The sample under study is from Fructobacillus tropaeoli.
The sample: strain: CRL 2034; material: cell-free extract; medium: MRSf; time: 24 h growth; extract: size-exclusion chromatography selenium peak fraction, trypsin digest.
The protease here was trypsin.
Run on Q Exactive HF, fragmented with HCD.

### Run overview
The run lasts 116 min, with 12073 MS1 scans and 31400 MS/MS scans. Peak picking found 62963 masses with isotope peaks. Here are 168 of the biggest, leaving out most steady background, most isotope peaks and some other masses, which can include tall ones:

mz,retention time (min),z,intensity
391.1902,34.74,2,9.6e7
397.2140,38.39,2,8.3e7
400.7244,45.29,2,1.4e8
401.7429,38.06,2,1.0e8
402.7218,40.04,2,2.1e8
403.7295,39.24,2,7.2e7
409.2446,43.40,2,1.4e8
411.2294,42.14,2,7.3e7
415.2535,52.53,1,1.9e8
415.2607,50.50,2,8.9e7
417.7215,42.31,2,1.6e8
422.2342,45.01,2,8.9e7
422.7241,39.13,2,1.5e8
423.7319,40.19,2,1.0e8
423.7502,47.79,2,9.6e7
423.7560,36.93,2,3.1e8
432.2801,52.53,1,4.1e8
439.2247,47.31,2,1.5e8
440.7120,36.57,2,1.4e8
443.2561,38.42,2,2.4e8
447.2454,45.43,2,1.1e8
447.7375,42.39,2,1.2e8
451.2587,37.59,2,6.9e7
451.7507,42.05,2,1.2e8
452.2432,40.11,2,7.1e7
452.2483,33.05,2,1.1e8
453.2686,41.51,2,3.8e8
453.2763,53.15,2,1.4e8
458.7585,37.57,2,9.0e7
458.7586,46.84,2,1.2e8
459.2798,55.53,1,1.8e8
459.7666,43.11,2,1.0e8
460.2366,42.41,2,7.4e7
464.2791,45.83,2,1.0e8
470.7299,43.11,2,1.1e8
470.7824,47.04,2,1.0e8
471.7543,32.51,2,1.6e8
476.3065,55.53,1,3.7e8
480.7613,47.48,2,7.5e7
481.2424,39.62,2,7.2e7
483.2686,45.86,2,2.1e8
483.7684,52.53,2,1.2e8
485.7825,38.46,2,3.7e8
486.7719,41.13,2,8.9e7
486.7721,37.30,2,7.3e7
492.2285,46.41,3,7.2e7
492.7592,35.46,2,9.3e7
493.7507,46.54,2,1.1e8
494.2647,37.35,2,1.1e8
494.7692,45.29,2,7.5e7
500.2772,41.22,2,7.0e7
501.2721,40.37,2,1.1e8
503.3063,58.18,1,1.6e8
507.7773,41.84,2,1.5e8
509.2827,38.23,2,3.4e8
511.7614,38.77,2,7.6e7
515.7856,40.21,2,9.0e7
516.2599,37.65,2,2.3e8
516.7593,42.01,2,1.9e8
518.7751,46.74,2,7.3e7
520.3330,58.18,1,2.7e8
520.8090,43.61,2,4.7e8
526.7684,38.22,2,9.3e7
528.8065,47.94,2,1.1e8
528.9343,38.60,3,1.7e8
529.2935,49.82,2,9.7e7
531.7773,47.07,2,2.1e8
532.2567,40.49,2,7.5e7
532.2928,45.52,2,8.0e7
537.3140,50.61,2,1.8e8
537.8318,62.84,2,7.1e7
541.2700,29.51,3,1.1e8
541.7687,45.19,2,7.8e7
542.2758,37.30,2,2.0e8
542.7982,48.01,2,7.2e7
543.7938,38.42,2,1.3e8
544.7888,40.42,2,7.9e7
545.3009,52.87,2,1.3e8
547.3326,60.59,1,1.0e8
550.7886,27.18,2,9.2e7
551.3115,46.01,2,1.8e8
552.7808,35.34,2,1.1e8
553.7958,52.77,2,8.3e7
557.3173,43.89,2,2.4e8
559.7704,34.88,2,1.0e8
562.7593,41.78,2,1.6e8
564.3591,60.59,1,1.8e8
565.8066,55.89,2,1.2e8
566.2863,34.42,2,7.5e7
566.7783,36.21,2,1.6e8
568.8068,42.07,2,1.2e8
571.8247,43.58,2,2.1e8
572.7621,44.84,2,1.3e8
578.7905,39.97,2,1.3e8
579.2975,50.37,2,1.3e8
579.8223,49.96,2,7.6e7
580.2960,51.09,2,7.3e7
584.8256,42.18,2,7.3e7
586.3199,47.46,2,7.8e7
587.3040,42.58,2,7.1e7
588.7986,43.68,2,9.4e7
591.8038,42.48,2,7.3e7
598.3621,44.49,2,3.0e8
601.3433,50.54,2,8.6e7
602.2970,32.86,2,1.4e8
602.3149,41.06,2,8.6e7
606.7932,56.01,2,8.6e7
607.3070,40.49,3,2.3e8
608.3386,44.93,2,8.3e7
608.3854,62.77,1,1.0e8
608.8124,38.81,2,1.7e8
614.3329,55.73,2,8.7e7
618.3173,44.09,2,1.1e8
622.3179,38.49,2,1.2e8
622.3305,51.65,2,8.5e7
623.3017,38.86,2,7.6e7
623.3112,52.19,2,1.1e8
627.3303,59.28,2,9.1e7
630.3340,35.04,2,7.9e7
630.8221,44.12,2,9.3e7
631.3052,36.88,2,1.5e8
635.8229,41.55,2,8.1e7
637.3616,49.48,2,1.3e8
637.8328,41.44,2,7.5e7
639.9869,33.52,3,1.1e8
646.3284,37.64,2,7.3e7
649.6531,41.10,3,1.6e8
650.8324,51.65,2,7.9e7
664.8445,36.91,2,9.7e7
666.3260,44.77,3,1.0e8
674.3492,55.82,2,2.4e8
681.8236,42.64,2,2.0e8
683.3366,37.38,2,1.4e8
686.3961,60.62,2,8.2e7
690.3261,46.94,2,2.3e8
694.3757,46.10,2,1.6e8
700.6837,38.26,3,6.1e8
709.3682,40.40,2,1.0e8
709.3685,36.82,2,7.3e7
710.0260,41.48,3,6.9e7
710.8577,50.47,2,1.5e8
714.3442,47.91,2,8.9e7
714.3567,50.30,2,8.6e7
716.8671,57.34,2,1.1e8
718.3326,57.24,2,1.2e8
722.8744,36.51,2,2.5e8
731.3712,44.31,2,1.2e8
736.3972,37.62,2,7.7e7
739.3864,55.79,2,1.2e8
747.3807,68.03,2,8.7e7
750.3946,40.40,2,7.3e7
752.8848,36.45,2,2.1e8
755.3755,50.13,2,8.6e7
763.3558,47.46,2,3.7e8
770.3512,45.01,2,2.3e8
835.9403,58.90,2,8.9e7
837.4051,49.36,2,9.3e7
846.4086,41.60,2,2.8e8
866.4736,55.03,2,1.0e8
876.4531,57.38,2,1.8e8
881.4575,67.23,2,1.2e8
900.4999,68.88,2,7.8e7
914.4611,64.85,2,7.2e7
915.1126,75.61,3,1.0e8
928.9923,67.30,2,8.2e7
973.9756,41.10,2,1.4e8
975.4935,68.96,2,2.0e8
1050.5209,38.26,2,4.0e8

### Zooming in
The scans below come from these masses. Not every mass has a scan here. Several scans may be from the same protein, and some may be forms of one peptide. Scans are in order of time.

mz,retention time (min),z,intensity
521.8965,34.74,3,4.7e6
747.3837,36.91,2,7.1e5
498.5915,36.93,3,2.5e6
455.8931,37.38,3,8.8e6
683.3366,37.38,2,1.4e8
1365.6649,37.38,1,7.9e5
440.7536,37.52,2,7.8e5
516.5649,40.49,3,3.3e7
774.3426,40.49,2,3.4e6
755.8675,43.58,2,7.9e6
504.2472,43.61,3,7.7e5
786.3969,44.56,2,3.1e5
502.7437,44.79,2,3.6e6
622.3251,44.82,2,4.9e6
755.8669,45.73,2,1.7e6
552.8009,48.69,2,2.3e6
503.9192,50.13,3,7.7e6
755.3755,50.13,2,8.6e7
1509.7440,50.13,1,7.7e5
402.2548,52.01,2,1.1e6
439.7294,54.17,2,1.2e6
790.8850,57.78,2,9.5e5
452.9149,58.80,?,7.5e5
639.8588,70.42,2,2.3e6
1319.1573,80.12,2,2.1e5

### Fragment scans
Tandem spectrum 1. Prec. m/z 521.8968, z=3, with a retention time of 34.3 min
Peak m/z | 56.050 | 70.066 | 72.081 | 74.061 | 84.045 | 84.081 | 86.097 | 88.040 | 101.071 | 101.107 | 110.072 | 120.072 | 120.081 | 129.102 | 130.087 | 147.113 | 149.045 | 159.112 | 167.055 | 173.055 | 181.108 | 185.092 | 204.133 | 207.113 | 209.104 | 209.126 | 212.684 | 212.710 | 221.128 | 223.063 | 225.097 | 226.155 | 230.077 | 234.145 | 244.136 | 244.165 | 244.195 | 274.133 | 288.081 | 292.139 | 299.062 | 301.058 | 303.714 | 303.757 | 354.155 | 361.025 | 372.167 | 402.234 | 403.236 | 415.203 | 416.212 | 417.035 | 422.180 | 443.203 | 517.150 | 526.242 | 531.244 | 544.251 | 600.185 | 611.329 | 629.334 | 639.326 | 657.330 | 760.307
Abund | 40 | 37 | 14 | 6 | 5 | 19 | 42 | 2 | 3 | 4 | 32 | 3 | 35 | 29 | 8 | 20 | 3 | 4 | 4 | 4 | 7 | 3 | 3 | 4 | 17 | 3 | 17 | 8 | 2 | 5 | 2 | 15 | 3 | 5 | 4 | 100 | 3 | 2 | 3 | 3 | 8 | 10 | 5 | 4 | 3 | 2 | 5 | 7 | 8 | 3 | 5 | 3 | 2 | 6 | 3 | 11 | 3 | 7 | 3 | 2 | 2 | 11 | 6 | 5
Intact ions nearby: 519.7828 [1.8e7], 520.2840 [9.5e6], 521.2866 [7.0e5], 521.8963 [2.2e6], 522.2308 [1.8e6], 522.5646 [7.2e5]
Explained peaks:
  147.113 y1 +K
  74.061 y1^2
  244.165 y2 +P
  416.212 y4 +GD
  531.244 y5 +N[+0.9840]
  760.307 y8 +GGD
  372.167 b3 +FSH
  443.203 b4 +A
  544.251 b5 +T
  657.330 b6 +I
  129.102 y1-H2O
  130.087 y1-NH3
  226.155 y2-H2O
  354.155 b3-H2O
  526.242 b5-H2O
  639.326 b6-H2O
  207.113 a2
  173.055 internal-GD
  181.108 internal-HA-CO
  209.104 internal-HA
  225.097 internal-SH
  230.077 internal-GGD
  288.081 internal-GDN[+0.9840]
  70.066 imm(P)
  84.081 imm(K-NH3)
  86.097 imm(L/I)
  88.040 imm(D)
  101.107 imm(K)
  110.072 imm(H)
  120.081 imm(F)
Peptide: FSHATIM[+15.9949]GGDN[+0.9840]GDPK (90%)

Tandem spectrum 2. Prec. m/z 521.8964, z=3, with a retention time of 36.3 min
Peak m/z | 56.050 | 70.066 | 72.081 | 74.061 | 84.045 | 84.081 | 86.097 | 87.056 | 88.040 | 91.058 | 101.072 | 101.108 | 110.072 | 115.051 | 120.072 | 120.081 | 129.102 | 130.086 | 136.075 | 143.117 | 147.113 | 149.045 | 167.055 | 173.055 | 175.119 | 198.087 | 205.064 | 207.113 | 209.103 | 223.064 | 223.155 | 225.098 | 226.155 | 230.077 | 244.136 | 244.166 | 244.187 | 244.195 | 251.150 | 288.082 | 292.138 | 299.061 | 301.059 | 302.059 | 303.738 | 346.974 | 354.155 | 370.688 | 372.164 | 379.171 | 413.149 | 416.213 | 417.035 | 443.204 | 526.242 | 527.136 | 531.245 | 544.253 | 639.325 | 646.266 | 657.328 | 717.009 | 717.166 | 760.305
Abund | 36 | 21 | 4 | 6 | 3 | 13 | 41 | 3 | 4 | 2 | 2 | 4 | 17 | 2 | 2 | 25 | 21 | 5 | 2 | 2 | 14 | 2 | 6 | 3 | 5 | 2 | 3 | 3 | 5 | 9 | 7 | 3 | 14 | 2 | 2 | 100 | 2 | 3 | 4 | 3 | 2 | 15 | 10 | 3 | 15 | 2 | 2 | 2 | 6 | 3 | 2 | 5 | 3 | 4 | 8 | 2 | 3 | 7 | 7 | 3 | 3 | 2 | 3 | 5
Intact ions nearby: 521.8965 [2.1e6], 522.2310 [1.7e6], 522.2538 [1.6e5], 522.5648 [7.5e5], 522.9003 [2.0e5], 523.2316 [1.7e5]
Same precursor as scan 1, but 2 min later. The peaks in common include that scan's b5, b6, y1, y1^2, y2, y4, y5 and y8.
Explained peaks:
  147.113 y1 +K
  74.061 y1^2
  244.166 y2 +P
  416.213 y4 +GD
  531.245 y5 +N[+0.9840]
  646.266 y6 +D
  760.305 y8 +GG
  372.164 b3 +FSH
  443.204 b4 +A
  544.253 b5 +T
  657.328 b6 +I
  129.102 y1-H2O
  130.086 y1-NH3
  226.155 y2-H2O
  354.155 b3-H2O
  526.242 b5-H2O
  639.325 b6-H2O
  207.113 a2
  87.056 internal-GG-CO
  115.051 internal-GG
  173.055 internal-GD
  205.064 internal-M[+15.9949]G
  209.103 internal-HA
  225.098 internal-SH
  230.077 internal-GGD
  288.082 internal-GDN[+0.9840]
  70.066 imm(P)
  84.081 imm(K-NH3)
  86.097 imm(L/I)
  88.040 imm(D)
  101.108 imm(K)
  110.072 imm(H)
  120.081 imm(F)
Peptide: FSHATIM[+15.9949]GGDN[+0.9840]GDPK (99%)

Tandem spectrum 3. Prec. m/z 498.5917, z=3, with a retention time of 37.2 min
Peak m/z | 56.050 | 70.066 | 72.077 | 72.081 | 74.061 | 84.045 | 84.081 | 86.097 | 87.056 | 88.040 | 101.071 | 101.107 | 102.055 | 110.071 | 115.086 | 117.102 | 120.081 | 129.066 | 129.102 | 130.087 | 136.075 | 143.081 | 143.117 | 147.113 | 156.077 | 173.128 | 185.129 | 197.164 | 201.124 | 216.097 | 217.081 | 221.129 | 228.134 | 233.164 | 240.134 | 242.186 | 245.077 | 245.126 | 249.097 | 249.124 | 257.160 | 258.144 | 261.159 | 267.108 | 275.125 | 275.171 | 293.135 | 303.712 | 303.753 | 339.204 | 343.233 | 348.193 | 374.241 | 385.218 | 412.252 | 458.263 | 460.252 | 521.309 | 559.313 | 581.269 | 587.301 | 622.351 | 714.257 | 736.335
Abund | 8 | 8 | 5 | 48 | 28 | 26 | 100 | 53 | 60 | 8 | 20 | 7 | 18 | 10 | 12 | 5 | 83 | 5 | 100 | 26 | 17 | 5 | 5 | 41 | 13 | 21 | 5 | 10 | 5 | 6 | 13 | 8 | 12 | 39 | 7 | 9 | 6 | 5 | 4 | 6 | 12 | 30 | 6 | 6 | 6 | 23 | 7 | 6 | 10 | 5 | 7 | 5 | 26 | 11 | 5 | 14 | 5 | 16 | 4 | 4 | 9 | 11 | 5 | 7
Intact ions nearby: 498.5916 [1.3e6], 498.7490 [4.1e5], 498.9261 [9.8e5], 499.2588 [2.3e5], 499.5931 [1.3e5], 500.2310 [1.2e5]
Explained peaks:
  147.113 y1 +K
  74.061 y1^2
  275.171 y2 +Q
  374.241 y3 +V
  521.309 y4 +F
  261.159 y4^2
  622.351 y5 +T
  242.186 b2 +KI
  343.233 b3 +T
  458.263 b4 +D
  587.301 b5 +E
  129.102 y1-H2O
  130.087 y1-NH3
  257.160 y2-H2O
  258.144 y2-NH3
  101.107 a1
  348.193 internal-TFV
  72.081 imm(V)
  84.045 imm(E-H2O)
  84.081 imm(K-NH3)
  86.097 imm(L/I)
  87.056 imm(N)
  88.040 imm(D)
  101.071 imm(Q)
  102.055 imm(E)
  120.081 imm(F)
Peptide: KITDENGNTFVQK (99%)

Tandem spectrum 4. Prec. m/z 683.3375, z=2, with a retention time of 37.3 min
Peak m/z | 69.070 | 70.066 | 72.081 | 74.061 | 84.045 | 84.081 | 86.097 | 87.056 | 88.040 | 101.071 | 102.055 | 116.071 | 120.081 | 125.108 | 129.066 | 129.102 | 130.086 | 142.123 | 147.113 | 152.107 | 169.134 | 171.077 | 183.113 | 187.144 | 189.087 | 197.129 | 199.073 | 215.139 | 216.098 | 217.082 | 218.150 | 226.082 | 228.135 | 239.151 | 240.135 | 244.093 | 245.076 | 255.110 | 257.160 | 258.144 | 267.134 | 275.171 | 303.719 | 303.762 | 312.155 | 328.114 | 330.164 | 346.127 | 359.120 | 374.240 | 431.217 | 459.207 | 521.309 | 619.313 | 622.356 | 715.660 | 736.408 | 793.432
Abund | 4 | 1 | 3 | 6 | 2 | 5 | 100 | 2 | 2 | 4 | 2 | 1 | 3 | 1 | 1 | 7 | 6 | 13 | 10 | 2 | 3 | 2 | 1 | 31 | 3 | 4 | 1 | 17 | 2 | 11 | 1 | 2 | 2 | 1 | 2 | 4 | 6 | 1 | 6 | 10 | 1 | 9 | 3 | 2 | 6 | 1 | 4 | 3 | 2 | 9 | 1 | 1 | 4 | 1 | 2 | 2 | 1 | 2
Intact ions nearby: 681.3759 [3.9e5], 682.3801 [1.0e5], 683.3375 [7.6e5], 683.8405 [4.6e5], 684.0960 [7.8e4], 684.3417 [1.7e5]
Compared with scan 3, the neutral mass is about 128.09 Da lighter. Recurring here: scan 3's y1, y2, y3, y4 and y5. Moved by the same mass: scan 3's b3 to 215.139 (b2 here), b4 to 330.164 (b3 here), b5 to 459.207 (b4 here).
Explained peaks:
  147.113 y1 +K
  275.171 y2 +Q
  374.240 y3 +V
  521.309 y4 +F
  622.356 y5 +T
  215.139 b2 +IT
  330.164 b3 +D
  459.207 b4 +E
  129.102 y1-H2O
  130.086 y1-NH3
  257.160 y2-H2O
  258.144 y2-NH3
  197.129 b2-H2O
  312.155 b3-H2O
  187.144 a2
  431.217 a4
  189.087 internal-TD-CO
  199.073 internal-TD-H2O
  216.098 internal-NT
  217.082 internal-TD
  226.082 internal-EN-H2O
  228.135 internal-VQ
  244.093 internal-EN
  245.076 internal-DE
  328.114 internal-TDE-H2O
  346.127 internal-TDE
  359.120 internal-DEN
  72.081 imm(V)
  74.061 imm(T)
  84.045 imm(E-H2O)
  84.081 imm(K-NH3)
  86.097 imm(L/I)
  87.056 imm(N)
  88.040 imm(D)
  101.071 imm(Q)
  102.055 imm(E)
  120.081 imm(F)
Peptide: ITDENGNTFVQK (99%)

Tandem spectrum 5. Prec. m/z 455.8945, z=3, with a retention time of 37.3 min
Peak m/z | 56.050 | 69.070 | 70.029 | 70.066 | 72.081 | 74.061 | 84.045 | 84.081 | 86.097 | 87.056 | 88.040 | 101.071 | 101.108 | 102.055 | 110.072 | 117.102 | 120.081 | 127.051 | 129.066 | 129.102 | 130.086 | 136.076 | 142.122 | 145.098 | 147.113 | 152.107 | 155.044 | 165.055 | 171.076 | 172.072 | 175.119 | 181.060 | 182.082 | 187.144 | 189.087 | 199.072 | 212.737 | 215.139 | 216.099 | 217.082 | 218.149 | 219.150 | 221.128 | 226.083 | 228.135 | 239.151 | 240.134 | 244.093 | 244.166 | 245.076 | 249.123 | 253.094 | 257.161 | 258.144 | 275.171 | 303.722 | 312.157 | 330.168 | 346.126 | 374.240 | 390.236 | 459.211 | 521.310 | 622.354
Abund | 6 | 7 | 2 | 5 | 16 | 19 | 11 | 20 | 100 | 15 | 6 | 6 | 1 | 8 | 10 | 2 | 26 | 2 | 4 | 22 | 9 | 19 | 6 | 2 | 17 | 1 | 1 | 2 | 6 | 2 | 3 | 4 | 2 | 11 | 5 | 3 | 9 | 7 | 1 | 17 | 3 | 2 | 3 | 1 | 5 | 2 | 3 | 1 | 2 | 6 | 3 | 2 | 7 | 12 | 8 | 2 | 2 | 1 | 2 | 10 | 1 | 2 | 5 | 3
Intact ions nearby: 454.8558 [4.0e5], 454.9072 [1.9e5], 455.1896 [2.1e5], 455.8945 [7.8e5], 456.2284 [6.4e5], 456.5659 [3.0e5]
The same neutral mass as scan 4, in a different charge state and at about the same time. Shared peaks include scan 4's b2, b3, b4, y1, y2, y3, y4 and y5.
Explained peaks:
  147.113 y1 +K
  74.061 y1^2
  275.171 y2 +Q
  374.240 y3 +V
  521.310 y4 +F
  622.354 y5 +T
  215.139 b2 +IT
  330.168 b3 +D
  459.211 b4 +E
  129.102 y1-H2O
  130.086 y1-NH3
  257.161 y2-H2O
  258.144 y2-NH3
  312.157 b3-H2O
  187.144 a2
  172.072 internal-NG
  189.087 internal-TD-CO
  199.072 internal-TD-H2O
  216.099 internal-NT
  217.082 internal-TD
  221.128 internal-TF-CO
  226.083 internal-EN-H2O
  228.135 internal-VQ
  244.093 internal-EN
  245.076 internal-DE
  249.123 internal-TF
  346.126 internal-TDE
  72.081 imm(V)
  84.045 imm(E-H2O)
  84.081 imm(K-NH3)
  86.097 imm(L/I)
  87.056 imm(N)
  88.040 imm(D)
  101.071 imm(Q)
  101.108 imm(K)
  102.055 imm(E)
  120.081 imm(F)
Peptide: ITDENGNTFVQK (99%)

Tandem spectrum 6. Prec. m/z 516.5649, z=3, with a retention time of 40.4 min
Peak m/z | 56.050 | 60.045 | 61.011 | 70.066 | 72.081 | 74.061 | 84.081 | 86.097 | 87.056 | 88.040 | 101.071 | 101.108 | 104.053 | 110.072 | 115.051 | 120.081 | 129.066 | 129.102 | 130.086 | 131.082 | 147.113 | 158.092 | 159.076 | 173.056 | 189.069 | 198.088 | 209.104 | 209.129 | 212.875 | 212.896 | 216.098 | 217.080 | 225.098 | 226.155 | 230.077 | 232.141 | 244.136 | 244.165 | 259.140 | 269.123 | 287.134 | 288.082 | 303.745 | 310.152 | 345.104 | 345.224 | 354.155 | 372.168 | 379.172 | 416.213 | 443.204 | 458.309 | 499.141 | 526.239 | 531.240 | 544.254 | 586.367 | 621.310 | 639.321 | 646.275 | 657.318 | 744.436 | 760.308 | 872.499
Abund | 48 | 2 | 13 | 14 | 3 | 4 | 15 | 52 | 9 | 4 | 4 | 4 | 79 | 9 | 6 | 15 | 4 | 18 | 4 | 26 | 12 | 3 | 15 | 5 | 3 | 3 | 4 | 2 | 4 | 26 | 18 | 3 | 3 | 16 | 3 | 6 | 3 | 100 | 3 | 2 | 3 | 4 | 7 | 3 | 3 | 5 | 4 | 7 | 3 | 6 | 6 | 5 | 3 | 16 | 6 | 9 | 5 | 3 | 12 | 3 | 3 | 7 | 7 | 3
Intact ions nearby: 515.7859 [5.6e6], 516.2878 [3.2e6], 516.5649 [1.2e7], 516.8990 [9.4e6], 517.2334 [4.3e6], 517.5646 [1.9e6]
Relative to scan 2, the neutral mass is about 15.99 Da lighter. Recurring here: scan 2's b5, y1, y1^2, y2, y4, y5, y6 and y8.
Explained peaks:
  147.113 y1 +K
  74.061 y1^2
  244.165 y2 +P
  416.213 y4 +GD
  531.240 y5 +N[+0.9840]
  646.275 y6 +D
  760.308 y8 +GG
  372.168 b3 +FSH
  443.204 b4 +A
  544.254 b5 +T
  129.102 y1-H2O
  130.086 y1-NH3
  226.155 y2-H2O
  354.155 b3-H2O
  526.239 b5-H2O
  639.321 b6-H2O
  87.056 internal-GG-CO
  115.051 internal-GG
  173.056 internal-GD
  189.069 internal-MG
  209.104 internal-HA
  225.098 internal-SH
  230.077 internal-GGD
  288.082 internal-GDN[+0.9840]
  310.152 internal-HAT
  345.104 internal-GGDN[+0.9840]
  60.045 imm(S)
  70.066 imm(P)
  84.081 imm(K-NH3)
  86.097 imm(L/I)
  88.040 imm(D)
  101.108 imm(K)
  104.053 imm(M)
  110.072 imm(H)
  120.081 imm(F)
Peptide: FSHATIMGGDN[+0.9840]GDPK (99%)

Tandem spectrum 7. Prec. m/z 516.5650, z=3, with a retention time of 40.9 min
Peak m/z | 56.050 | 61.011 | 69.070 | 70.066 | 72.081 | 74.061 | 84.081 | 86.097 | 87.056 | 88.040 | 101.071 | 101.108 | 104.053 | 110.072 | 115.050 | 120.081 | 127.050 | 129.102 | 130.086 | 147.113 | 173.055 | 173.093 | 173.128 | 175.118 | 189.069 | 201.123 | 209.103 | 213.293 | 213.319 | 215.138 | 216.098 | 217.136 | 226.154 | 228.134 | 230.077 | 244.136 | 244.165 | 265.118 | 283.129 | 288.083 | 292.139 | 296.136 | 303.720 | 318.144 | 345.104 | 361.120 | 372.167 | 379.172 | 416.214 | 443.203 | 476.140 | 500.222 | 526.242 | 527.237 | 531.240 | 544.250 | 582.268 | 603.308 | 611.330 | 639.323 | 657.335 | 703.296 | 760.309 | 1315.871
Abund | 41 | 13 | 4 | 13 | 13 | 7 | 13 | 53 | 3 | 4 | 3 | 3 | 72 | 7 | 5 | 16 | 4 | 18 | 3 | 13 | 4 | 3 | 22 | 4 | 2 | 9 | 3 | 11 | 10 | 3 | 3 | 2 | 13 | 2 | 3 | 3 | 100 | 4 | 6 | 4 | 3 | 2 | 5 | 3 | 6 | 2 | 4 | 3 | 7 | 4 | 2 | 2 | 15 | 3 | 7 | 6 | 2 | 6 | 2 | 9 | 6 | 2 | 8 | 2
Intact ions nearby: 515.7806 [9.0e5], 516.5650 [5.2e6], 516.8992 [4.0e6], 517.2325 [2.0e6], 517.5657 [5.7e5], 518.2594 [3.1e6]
The same precursor as scan 6 and at about the same time. The peaks in common include that scan's b4, b5, y1, y1^2, y2, y4, y5 and y8.
Explained peaks:
  147.113 y1 +K
  74.061 y1^2
  244.165 y2 +P
  416.214 y4 +GD
  531.240 y5 +N[+0.9840]
  760.309 y8 +GGD
  372.167 b3 +FSH
  443.203 b4 +A
  544.250 b5 +T
  657.335 b6 +I
  129.102 y1-H2O
  130.086 y1-NH3
  226.154 y2-H2O
  526.242 b5-H2O
  639.323 b6-H2O
  500.222 b10-H2O^2
  87.056 internal-GG-CO
  115.050 internal-GG
  173.055 internal-GD
  173.093 internal-AT
  189.069 internal-MG
  209.103 internal-HA
  215.138 internal-TI
  230.077 internal-GGD
  288.083 internal-GDN[+0.9840]
  296.136 internal-SHA
  345.104 internal-GGDN[+0.9840]
  361.120 internal-MGGD
  70.066 imm(P)
  84.081 imm(K-NH3)
  86.097 imm(L/I)
  88.040 imm(D)
  101.108 imm(K)
  104.053 imm(M)
  110.072 imm(H)
  120.081 imm(F)
Peptide: FSHATIMGGDN[+0.9840]GDPK (99%)

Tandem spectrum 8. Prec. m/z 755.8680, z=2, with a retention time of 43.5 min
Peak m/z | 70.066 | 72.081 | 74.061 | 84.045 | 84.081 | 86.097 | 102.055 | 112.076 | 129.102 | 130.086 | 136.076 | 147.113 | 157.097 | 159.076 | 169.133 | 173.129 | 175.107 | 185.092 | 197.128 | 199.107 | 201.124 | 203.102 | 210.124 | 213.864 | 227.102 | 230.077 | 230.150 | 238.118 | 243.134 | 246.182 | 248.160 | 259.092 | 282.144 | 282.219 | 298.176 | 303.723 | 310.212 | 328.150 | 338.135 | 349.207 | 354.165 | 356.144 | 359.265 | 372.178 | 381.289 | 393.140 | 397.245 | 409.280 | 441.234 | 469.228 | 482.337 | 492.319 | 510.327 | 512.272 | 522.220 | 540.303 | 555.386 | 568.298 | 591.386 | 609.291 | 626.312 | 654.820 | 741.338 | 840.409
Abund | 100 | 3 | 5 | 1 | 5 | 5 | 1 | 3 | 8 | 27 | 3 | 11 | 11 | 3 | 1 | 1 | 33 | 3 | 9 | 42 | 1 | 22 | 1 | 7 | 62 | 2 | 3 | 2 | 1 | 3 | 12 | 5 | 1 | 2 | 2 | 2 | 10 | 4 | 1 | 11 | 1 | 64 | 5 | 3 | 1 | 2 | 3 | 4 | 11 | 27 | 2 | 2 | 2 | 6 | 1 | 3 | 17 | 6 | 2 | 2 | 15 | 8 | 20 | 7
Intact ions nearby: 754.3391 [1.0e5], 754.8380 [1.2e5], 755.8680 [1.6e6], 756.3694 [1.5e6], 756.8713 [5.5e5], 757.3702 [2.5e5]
Explained peaks:
  147.113 y1 +K
  248.160 y2 +T
  349.207 y3 +T
  512.272 y4 +Y
  626.312 y5 +N
  741.338 y6 +N[+0.9840]
  840.409 y7 +V
  654.820 y11^2
  203.102 b2 +TT
  129.102 y1-H2O
  130.086 y1-NH3
  230.150 y2-H2O
  609.291 y5-NH3
  185.092 b2-H2O
  282.144 b3-H2O
  74.061 a1
  175.107 a2
  199.107 internal-TP
  227.102 internal-PE
  230.077 internal-N[+0.9840]N
  243.134 internal-EI
  259.092 internal-EE
  328.150 internal-TPE
  338.135 internal-PEE-H2O
  354.165 internal-EEI-H2O
  356.144 internal-PEE
  372.178 internal-EEI
  393.140 internal-N[+0.9840]NY
  469.228 internal-PEEI
  568.298 internal-PEEIV
  70.066 imm(P)
  72.081 imm(V)
  84.045 imm(E-H2O)
  84.081 imm(K-NH3)
  86.097 imm(L/I)
  102.055 imm(E)
  136.076 imm(Y)
Peptide: TTPEEIVN[+0.9840]NYTTK (98%)

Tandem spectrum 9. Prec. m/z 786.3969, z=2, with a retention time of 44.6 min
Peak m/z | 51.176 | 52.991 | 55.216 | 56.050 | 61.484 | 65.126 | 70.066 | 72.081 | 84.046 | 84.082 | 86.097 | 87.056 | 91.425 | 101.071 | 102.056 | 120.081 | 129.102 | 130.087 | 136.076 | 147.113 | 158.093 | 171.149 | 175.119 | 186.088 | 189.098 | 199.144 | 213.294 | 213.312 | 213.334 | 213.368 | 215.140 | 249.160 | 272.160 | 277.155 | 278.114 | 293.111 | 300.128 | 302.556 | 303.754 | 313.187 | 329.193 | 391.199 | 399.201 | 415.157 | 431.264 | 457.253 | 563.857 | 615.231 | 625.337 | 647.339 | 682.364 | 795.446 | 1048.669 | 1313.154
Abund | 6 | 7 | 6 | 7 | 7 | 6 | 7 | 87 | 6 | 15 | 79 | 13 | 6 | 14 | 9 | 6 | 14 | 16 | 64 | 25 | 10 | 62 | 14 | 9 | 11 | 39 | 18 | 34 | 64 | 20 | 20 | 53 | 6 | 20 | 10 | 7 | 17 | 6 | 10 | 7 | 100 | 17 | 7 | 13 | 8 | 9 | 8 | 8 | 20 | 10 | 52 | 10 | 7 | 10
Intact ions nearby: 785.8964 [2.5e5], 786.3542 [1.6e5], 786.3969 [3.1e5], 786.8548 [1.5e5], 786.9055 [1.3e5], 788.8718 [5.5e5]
Explained peaks:
  175.119 y1 +R
  329.193 y3 +PG
  457.253 y4 +Q
  625.337 y6 +PA
  682.364 y7 +G
  795.446 y8 +L
  199.144 b2 +VV
  158.093 y1-NH3
  171.149 a2
  186.088 internal-GQ
  249.160 internal-YL-CO
  277.155 internal-YL
  70.066 imm(P)
  72.081 imm(V)
  84.046 imm(Q-NH3)
  86.097 imm(L/I)
  101.071 imm(Q)
  136.076 imm(Y)
Peptide: VVN[+0.9840]GQDYLGPAQPGR (60%) or VVNGQ[+0.9840]DYLGPAQPGR (20%) or VVNGQDYLGPAQPGR picked at isotope +1 (5%)
A deamidated peptide is hard to tell from a heavier isotope of the unmodified one.

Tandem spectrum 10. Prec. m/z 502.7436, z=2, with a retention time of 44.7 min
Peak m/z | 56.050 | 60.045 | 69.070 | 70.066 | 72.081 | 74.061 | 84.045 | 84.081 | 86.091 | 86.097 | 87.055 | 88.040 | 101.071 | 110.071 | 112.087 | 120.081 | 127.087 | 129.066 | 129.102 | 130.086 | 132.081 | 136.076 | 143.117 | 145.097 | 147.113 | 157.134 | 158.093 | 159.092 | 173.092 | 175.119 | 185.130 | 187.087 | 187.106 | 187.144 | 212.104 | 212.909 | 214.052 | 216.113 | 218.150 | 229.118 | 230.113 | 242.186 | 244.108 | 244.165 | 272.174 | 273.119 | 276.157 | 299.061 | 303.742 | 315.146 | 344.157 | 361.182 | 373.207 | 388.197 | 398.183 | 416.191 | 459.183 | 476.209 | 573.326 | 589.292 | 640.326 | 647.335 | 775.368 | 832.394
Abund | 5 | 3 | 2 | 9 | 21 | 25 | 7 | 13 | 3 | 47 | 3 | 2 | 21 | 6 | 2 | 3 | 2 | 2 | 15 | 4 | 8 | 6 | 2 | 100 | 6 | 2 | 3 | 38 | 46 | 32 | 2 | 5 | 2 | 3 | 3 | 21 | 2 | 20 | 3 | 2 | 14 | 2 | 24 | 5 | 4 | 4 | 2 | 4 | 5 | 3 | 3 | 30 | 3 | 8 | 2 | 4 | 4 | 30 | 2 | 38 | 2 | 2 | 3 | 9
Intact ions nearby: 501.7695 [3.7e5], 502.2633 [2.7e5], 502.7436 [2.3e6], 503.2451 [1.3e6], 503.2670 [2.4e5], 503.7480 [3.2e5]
Explained peaks:
  175.119 y1 +R
  361.182 y3 +AD
  476.209 y4 +D
  589.292 y5 +I
  775.368 y6 +W
  832.394 y7 +G
  173.092 b2 +TA
  230.113 b3 +G
  416.191 b4 +W
  158.093 y1-NH3
  273.119 y2-NH3
  344.157 y3-NH3
  459.183 y4-NH3
  212.104 b3-H2O
  398.183 b4-H2O
  74.061 a1
  145.097 a2
  388.197 a4
  101.071 internal-AG-CO
  129.066 internal-AG
  216.113 internal-GW-CO
  229.118 internal-ID
  244.108 internal-GW
  315.146 internal-AGW
  86.097 imm(L/I)
  88.040 imm(D)
  112.087 imm(R-NH3)
  159.092 imm(W)
Peptide: TAGWIDADR (99%)

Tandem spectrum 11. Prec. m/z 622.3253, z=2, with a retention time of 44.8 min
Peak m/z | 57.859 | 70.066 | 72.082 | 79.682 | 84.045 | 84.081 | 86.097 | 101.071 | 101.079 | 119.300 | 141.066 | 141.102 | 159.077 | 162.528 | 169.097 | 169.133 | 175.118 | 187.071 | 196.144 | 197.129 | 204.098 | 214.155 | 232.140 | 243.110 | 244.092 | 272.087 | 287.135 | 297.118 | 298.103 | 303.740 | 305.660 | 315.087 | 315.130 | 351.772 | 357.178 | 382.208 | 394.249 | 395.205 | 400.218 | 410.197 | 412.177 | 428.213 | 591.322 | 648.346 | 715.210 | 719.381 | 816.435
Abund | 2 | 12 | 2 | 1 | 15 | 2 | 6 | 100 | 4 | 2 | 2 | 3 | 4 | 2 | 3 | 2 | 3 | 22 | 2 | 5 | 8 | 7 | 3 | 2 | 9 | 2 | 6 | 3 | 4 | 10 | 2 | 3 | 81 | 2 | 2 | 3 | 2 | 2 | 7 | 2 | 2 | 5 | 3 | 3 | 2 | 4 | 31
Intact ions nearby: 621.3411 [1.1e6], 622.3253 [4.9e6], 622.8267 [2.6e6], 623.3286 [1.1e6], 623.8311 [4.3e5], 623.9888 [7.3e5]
Explained peaks:
  175.118 y1 +R
  232.140 y2 +G
  395.205 y3 +Y
  591.322 y5 +PV
  648.346 y6 +G
  719.381 y7 +A
  816.435 y8 +P
  187.071 b2 +AD
  315.130 b3 +Q
  428.213 b4 +I
  297.118 b3-H2O
  298.103 b3-NH3
  159.077 a2
  287.135 a3
  400.218 a4
  141.102 internal-PA-CO
  169.097 internal-PA
  169.133 internal-PV-CO
  197.129 internal-PV
  244.092 internal-DQ
  357.178 internal-DQI
  70.066 imm(P)
  72.082 imm(V)
  84.045 imm(Q-NH3)
  86.097 imm(L/I)
  101.071 imm(Q)
Peptide: ADQIPAGPVYGR (99%)

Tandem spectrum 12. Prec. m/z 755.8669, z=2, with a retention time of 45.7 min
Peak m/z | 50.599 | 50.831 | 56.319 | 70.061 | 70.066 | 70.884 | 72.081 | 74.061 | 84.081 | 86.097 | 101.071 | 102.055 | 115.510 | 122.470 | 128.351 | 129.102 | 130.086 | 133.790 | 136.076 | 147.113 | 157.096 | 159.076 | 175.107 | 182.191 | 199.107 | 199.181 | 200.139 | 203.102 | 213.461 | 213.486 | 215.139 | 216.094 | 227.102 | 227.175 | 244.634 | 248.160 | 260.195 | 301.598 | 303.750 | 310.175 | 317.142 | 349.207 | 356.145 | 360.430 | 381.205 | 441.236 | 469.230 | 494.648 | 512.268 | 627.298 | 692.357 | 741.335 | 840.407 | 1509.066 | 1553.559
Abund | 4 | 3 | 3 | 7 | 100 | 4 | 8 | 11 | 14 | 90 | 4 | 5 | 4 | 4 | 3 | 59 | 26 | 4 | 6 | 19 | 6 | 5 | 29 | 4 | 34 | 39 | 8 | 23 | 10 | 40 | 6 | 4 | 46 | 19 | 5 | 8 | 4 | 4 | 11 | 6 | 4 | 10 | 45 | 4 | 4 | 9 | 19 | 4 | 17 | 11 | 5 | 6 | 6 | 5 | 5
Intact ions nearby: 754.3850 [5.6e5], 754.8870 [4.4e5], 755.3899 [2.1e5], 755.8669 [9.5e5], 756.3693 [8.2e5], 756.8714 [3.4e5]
The same precursor as scan 8, but 2 min later. A modification may sit on another residue here, which would move the fragments between the two sites. The peaks in common include that scan's b2, y1, y2, y3, y4, y6 and y7.
Explained peaks:
  147.113 y1 +K
  248.160 y2 +T
  349.207 y3 +T
  512.268 y4 +Y
  627.298 y5 +N[+0.9840]
  741.335 y6 +N
  840.407 y7 +V
  203.102 b2 +TT
  129.102 y1-H2O
  130.086 y1-NH3
  74.061 a1
  175.107 a2
  199.107 internal-TP
  227.102 internal-PE
  356.145 internal-PEE
  469.230 internal-PEEI
  70.066 imm(P)
  72.081 imm(V)
  84.081 imm(K-NH3)
  86.097 imm(L/I)
  102.055 imm(E)
  136.076 imm(Y)
Peptide: TTPEEIVNN[+0.9840]YTTK (95%)

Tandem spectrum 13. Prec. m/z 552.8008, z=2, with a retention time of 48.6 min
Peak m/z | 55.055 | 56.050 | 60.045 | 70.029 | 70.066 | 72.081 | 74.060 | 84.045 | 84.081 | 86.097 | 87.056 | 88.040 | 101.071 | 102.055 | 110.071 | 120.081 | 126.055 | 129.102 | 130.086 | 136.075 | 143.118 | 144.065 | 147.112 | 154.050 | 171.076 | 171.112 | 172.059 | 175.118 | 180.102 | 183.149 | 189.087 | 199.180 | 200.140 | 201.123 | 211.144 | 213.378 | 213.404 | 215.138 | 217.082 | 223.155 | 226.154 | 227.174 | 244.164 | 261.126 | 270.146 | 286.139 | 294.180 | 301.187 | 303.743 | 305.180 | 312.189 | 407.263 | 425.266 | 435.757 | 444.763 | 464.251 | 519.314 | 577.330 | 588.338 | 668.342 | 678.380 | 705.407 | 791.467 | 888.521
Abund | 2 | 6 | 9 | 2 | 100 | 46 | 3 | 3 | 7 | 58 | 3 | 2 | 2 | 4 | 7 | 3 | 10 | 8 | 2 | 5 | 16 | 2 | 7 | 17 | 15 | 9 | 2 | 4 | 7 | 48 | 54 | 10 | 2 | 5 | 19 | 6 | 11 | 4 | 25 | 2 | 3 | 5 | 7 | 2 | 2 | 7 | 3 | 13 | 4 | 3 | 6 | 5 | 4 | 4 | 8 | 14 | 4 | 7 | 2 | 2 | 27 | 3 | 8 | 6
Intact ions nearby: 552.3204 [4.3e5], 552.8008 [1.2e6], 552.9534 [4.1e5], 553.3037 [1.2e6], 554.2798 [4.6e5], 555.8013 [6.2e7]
Explained peaks:
  147.112 y1 +K
  244.164 y2 +P
  301.187 y3 +G
  464.251 y4 +Y
  577.330 y5 +I
  678.380 y6 +T
  791.467 y7 +L
  888.521 y8 +P
  444.763 y8^2
  217.082 b2 +SE
  129.102 y1-H2O
  130.086 y1-NH3
  226.154 y2-H2O
  435.757 y8-H2O^2
  60.045 a1
  189.087 a2
  286.139 a3
  183.149 internal-PL-CO
  211.144 internal-PL
  215.138 internal-LT
  294.180 internal-PLT-H2O
  312.189 internal-PLT
  588.338 internal-PLTIY
  70.066 imm(P)
  74.060 imm(T)
  84.045 imm(E-H2O)
  84.081 imm(K-NH3)
  86.097 imm(L/I)
  102.055 imm(E)
  136.075 imm(Y)
Peptide: SEPLTIYGPK (99%)

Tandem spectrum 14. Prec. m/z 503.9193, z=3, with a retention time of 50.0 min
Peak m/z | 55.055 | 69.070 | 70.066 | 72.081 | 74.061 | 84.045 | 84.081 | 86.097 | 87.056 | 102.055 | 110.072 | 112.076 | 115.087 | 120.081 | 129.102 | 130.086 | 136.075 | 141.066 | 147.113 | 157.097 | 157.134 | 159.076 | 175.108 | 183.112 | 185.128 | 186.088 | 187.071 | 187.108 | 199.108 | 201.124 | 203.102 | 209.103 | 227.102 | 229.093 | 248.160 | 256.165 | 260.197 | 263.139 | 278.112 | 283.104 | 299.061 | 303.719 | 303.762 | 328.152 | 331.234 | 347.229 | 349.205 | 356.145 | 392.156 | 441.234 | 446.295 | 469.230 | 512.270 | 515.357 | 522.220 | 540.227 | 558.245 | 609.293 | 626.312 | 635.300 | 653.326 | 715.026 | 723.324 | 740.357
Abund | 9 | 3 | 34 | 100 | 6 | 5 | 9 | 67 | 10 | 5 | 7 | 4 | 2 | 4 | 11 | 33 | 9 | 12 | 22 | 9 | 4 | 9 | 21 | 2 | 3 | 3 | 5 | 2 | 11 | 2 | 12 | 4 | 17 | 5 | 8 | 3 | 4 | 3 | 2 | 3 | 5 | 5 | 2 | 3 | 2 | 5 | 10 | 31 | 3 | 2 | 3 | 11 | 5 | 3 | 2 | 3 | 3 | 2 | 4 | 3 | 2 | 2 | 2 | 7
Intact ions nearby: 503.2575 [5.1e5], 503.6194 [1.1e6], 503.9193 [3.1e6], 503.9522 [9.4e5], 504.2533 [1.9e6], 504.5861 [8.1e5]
Against scan 12, this peptide measures about 0.98 Da lighter. Shared peaks include that scan's b2, y1, y2, y3 and y4. Moved by the same mass: that scan's y5 to 626.312, y6 to 740.357.
Explained peaks:
  147.113 y1 +K
  74.061 y1^2
  248.160 y2 +T
  349.205 y3 +T
  175.108 y3^2
  512.270 y4 +Y
  626.312 y5 +N
  740.357 y6 +N
  203.102 b2 +TT
  558.245 b5 +PEE
  129.102 y1-H2O
  130.086 y1-NH3
  609.293 y5-NH3
  723.324 y6-NH3
  540.227 b5-H2O
  199.108 internal-TP
  227.102 internal-PE
  229.093 internal-NN
  278.112 internal-NY
  328.152 internal-TPE
  356.145 internal-PEE
  392.156 internal-NNY
  469.230 internal-PEEI
  70.066 imm(P)
  72.081 imm(V)
  84.045 imm(E-H2O)
  84.081 imm(K-NH3)
  86.097 imm(L/I)
  87.056 imm(N)
  102.055 imm(E)
  136.075 imm(Y)
Peptide: TTPEEIVNNYTTK (99%)

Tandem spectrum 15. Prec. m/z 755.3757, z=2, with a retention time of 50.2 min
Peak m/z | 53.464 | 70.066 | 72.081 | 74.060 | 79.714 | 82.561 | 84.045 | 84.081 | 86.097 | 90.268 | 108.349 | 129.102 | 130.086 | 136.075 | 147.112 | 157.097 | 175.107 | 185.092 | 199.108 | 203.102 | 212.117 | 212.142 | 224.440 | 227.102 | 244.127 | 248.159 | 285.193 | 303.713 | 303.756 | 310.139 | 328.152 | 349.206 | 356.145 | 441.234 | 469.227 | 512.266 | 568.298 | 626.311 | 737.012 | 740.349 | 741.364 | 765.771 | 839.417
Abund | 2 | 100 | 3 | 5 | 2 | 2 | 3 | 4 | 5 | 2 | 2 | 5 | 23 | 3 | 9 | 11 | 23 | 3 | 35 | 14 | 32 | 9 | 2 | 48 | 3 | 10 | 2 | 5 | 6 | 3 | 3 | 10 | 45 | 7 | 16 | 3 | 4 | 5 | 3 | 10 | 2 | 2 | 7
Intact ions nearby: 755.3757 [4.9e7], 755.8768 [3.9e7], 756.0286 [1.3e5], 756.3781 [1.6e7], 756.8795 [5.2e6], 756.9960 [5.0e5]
Same neutral mass as scan 14, in a different charge state and at about the same time. Recurring here: scan 14's b2, y1, y2, y3, y4, y5 and y6.
Explained peaks:
  147.112 y1 +K
  248.159 y2 +T
  349.206 y3 +T
  512.266 y4 +Y
  626.311 y5 +N
  740.349 y6 +N
  839.417 y7 +V
  203.102 b2 +TT
  129.102 y1-H2O
  130.086 y1-NH3
  185.092 b2-H2O
  74.060 a1
  175.107 a2
  199.108 internal-TP
  227.102 internal-PE
  356.145 internal-PEE
  469.227 internal-PEEI
  568.298 internal-PEEIV
  70.066 imm(P)
  72.081 imm(V)
  84.045 imm(E-H2O)
  84.081 imm(K-NH3)
  86.097 imm(L/I)
  136.075 imm(Y)
Peptide: TTPEEIVNNYTTK (99%)

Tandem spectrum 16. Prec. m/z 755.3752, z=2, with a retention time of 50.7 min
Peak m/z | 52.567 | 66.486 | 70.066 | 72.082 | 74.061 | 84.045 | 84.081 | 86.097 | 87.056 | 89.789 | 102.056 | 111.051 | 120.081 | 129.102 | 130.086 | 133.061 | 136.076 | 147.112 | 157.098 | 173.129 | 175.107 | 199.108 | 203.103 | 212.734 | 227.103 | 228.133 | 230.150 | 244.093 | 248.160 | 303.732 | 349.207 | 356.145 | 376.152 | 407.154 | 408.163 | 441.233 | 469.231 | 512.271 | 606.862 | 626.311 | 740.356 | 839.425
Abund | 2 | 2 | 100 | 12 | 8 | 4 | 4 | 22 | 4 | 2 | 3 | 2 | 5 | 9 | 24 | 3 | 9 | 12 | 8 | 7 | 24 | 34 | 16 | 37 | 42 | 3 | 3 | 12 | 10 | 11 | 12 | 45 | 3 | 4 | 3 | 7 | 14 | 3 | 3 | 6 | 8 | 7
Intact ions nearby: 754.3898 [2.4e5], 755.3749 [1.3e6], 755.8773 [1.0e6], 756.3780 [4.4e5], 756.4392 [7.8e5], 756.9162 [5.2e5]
The same neutral mass as scan 14, in a different charge state. Shared peaks include scan 14's b2, y1, y2, y3, y4, y5 and y6.
Explained peaks:
  147.112 y1 +K
  248.160 y2 +T
  349.207 y3 +T
  512.271 y4 +Y
  626.311 y5 +N
  740.356 y6 +N
  839.425 y7 +V
  203.103 b2 +TT
  129.102 y1-H2O
  130.086 y1-NH3
  230.150 y2-H2O
  74.061 a1
  175.107 a2
  199.108 internal-TP
  227.103 internal-PE
  356.145 internal-PEE
  469.231 internal-PEEI
  70.066 imm(P)
  72.082 imm(V)
  84.045 imm(E-H2O)
  84.081 imm(K-NH3)
  86.097 imm(L/I)
  87.056 imm(N)
  102.056 imm(E)
  136.076 imm(Y)
Peptide: TTPEEIVNNYTTK (99%)

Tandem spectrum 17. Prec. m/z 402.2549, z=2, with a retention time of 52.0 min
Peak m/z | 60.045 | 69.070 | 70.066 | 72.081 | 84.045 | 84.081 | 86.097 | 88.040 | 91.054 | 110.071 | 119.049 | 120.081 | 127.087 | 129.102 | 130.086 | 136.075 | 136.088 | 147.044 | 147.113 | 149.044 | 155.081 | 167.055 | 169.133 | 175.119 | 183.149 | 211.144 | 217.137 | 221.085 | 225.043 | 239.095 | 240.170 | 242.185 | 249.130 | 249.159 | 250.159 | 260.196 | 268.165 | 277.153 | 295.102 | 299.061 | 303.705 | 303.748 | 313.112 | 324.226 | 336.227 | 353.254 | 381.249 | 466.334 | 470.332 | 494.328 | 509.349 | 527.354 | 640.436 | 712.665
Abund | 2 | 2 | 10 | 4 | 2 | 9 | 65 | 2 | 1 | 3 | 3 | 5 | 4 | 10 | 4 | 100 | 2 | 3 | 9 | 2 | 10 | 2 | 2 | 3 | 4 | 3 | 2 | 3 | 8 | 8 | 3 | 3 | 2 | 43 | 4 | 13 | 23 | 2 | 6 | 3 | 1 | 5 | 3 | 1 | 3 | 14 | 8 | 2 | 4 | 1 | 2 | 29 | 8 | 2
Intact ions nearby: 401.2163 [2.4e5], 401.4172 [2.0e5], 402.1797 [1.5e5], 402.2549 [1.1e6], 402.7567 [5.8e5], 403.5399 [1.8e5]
Explained peaks:
  147.113 y1 +K
  260.196 y2 +L
  470.332 y4 +PL
  527.354 y5 +G
  640.436 y6 +I
  277.153 b2 +YI
  129.102 y1-H2O
  130.086 y1-NH3
  242.185 y2-H2O
  249.159 a2
  127.087 internal-GP-CO
  155.081 internal-GP
  183.149 internal-PL-CO
  211.144 internal-PL
  268.165 internal-IGP
  324.226 internal-PLL
  381.249 internal-IGPL
  70.066 imm(P)
  84.081 imm(K-NH3)
  86.097 imm(L/I)
  136.075 imm(Y)
Peptide: YIGPLLK (98%)

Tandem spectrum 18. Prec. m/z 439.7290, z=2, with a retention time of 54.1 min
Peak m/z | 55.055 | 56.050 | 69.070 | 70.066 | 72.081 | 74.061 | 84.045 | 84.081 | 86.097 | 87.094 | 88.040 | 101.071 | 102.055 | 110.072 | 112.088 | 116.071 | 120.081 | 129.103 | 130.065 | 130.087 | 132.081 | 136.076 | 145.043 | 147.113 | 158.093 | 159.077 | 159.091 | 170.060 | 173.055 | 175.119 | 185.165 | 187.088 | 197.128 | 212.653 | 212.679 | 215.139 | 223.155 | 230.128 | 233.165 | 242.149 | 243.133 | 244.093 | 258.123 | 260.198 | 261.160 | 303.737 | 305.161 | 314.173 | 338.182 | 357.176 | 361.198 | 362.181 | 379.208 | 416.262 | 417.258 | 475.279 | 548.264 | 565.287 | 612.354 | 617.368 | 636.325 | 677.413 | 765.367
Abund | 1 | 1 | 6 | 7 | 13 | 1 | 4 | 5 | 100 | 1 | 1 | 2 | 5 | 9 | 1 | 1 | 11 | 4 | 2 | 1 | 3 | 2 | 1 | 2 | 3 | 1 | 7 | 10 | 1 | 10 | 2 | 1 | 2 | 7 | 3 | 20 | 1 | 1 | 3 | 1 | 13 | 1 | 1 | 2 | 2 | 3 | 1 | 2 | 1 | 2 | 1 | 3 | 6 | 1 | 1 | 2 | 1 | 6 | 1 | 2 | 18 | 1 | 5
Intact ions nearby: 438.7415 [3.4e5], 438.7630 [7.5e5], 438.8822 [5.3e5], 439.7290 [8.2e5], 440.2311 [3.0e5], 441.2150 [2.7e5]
Explained peaks:
  175.119 y1 +R
  379.208 y3 +GF
  565.287 y4 +W
  636.325 y5 +A
  765.367 y6 +E
  243.133 b2 +IE
  314.173 b3 +A
  158.093 y1-NH3
  305.161 y2-NH3
  361.198 y3-H2O
  362.181 y3-NH3
  548.264 y4-NH3
  215.139 a2
  230.128 internal-AW-CO
  258.123 internal-AW
  84.045 imm(E-H2O)
  86.097 imm(L/I)
  102.055 imm(E)
  112.088 imm(R-NH3)
  120.081 imm(F)
  159.091 imm(W)
Peptide: IEAWGFR (99%)

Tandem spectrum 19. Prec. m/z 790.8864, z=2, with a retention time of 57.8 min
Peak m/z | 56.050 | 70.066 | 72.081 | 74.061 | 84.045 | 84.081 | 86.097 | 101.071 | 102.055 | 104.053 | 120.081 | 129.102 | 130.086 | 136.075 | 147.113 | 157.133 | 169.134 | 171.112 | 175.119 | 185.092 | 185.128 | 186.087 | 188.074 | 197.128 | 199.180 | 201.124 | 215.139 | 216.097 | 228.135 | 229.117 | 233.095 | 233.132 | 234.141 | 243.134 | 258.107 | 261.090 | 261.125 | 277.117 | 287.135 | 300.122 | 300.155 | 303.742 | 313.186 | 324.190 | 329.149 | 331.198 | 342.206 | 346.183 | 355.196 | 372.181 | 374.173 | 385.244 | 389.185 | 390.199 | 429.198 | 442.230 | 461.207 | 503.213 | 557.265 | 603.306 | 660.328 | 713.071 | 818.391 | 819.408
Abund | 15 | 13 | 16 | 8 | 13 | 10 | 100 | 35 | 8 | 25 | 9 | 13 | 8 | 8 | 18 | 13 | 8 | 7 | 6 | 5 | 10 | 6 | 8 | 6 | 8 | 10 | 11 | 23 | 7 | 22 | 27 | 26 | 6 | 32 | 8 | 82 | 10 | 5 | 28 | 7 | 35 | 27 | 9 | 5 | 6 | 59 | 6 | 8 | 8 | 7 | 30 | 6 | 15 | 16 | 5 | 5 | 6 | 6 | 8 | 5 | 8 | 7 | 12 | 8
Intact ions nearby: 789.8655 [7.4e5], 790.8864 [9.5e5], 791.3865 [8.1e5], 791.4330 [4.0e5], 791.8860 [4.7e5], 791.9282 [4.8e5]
Explained peaks:
  147.113 y1 +K
  234.141 y2 +S
  331.198 y3 +P
  603.306 y6 +SGQ
  660.328 y7 +G
  818.391 y9 +GT
  261.090 b2 +ME
  374.173 b3 +L
  503.213 b4 +E
  129.102 y1-H2O
  130.086 y1-NH3
  313.186 y3-H2O
  442.230 y4-NH3
  372.181 y8-H2O^2
  233.095 a2
  346.183 a3
  171.112 internal-LG
  185.092 internal-PS
  186.087 internal-GQ
  215.139 internal-EL-CO
  216.097 internal-GTG
  243.134 internal-EL
  277.117 internal-EF
  390.199 internal-LEF
  70.066 imm(P)
  74.061 imm(T)
  84.045 imm(E-H2O)
  84.081 imm(K-NH3)
  86.097 imm(L/I)
  101.071 imm(Q)
  102.055 imm(E)
  104.053 imm(M)
  120.081 imm(F)
Peptide: MELEFLGTGSGQPSK (99%)

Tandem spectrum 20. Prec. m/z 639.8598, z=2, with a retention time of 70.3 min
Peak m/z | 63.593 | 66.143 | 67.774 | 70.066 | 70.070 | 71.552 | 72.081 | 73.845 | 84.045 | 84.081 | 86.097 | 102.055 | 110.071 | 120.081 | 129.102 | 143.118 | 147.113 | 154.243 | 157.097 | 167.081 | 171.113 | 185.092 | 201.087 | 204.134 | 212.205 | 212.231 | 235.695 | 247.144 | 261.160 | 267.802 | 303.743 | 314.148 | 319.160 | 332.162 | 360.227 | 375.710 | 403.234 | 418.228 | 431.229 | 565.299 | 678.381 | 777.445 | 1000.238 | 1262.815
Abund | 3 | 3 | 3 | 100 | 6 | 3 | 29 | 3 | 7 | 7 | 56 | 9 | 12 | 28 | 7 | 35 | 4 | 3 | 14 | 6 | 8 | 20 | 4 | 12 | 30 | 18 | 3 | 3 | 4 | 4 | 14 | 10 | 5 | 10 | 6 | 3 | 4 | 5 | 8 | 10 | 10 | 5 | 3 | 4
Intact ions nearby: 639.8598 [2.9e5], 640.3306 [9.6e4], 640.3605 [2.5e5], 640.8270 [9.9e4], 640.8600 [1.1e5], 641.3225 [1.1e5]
Explained peaks:
  147.113 y1 +K
  204.134 y2 +G
  319.160 y3 +D
  418.228 y4 +V
  565.299 y5 +F
  678.381 y6 +L
  777.445 y7 +V
  171.113 b2 +GI
  129.102 y1-H2O
  143.118 a2
  157.097 internal-PS-CO
  167.081 internal-PS-H2O
  185.092 internal-PS
  247.144 internal-FV
  261.160 internal-LF
  314.148 internal-PSF-H2O
  332.162 internal-PSF
  360.227 internal-FVL
  431.229 internal-PSFV
  70.066 imm(P)
  72.081 imm(V)
  84.081 imm(K-NH3)
  86.097 imm(L/I)
  120.081 imm(F)
Peptide: GIPSFVLFVDGK (99%)

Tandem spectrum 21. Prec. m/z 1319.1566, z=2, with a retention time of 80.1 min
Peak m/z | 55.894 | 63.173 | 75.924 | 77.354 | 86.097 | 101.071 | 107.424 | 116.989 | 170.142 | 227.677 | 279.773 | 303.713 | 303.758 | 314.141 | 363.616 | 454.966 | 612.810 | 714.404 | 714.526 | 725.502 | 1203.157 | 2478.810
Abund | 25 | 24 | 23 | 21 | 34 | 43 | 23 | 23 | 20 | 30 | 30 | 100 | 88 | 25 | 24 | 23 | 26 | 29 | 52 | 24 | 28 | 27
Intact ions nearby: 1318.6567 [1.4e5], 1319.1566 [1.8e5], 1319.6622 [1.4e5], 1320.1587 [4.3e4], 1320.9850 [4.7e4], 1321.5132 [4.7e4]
Explained peaks: no ion series assigned
Peptide: unidentified

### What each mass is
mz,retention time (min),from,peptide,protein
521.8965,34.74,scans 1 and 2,FSHATIM[+15.9949]GGDN[+0.9840]GDPK,Uncharacterized protein (A0A3F3H498)
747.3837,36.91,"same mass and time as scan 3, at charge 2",KITDENGNTFVQK,Uncharacterized protein (A0A3F3H498)
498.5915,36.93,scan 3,KITDENGNTFVQK,Uncharacterized protein (A0A3F3H498)
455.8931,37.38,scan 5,ITDENGNTFVQK,Uncharacterized protein (A0A3F3H498)
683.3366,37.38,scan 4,ITDENGNTFVQK,Uncharacterized protein (A0A3F3H498)
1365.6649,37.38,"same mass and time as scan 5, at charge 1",ITDENGNTFVQK,Uncharacterized protein (A0A3F3H498)
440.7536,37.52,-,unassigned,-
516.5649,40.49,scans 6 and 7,FSHATIMGGDN[+0.9840]GDPK,Uncharacterized protein (A0A3F3H498)
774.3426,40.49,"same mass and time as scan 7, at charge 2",FSHATIMGGDN[+0.9840]GDPK,Uncharacterized protein (A0A3F3H498)
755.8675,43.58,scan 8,TTPEEIVN[+0.9840]NYTTK,Uncharacterized protein (A0A3F3H498)
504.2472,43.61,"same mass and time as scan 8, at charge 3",TTPEEIVN[+0.9840]NYTTK,Uncharacterized protein (A0A3F3H498)
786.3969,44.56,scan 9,VVN[+0.9840]GQDYLGPAQPGR (uncertain),rnz
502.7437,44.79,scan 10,TAGWIDADR,Thiol-disulfide isomerase or thioredoxin (TrxA) (A0ABN9YR86)
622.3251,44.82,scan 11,ADQIPAGPVYGR,rnz
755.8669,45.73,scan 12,TTPEEIVNN[+0.9840]YTTK,Uncharacterized protein (A0A3F3H498)
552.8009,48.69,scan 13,SEPLTIYGPK,rnz
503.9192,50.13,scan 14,TTPEEIVNNYTTK,Uncharacterized protein (A0A3F3H498)
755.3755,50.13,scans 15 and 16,TTPEEIVNNYTTK,Uncharacterized protein (A0A3F3H498)
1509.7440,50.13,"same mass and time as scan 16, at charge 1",TTPEEIVNNYTTK,Uncharacterized protein (A0A3F3H498)
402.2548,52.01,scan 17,YIGPLLK,rnz
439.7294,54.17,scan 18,IEAWGFR,rnz
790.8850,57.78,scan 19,MELEFLGTGSGQPSK,rnz
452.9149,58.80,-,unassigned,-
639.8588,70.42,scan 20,GIPSFVLFVDGK,Thiol-disulfide isomerase or thioredoxin (TrxA) (A0ABN9YR86)
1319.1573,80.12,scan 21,unassigned,-

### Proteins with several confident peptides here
- Scans 1, 2, 3, 4, 5, 6, 7, 8, 12, 14, 15 and 16: 4 peptides of Uncharacterized protein (FTRO_0310020, A0A3F3H498). These scans cover residues 4-16, 66-78 and 155-169 of its 183 residues.
- Scans 9, 11, 13, 17, 18 and 19: 6 peptides of Ribonuclease Z (rnz, A0A3F3GYU5). These scans cover residues 1-15, 87-96, 144-150, 167-178, 192-206 and 278-284 of its 318 residues.
- Scans 10 and 20: 2 peptides of Thiol-disulfide isomerase or thioredoxin (TrxA) (R53137_KAKDMLNK_00766, A0ABN9YR86). These scans cover residues 51-59 and 73-84 of its 109 residues.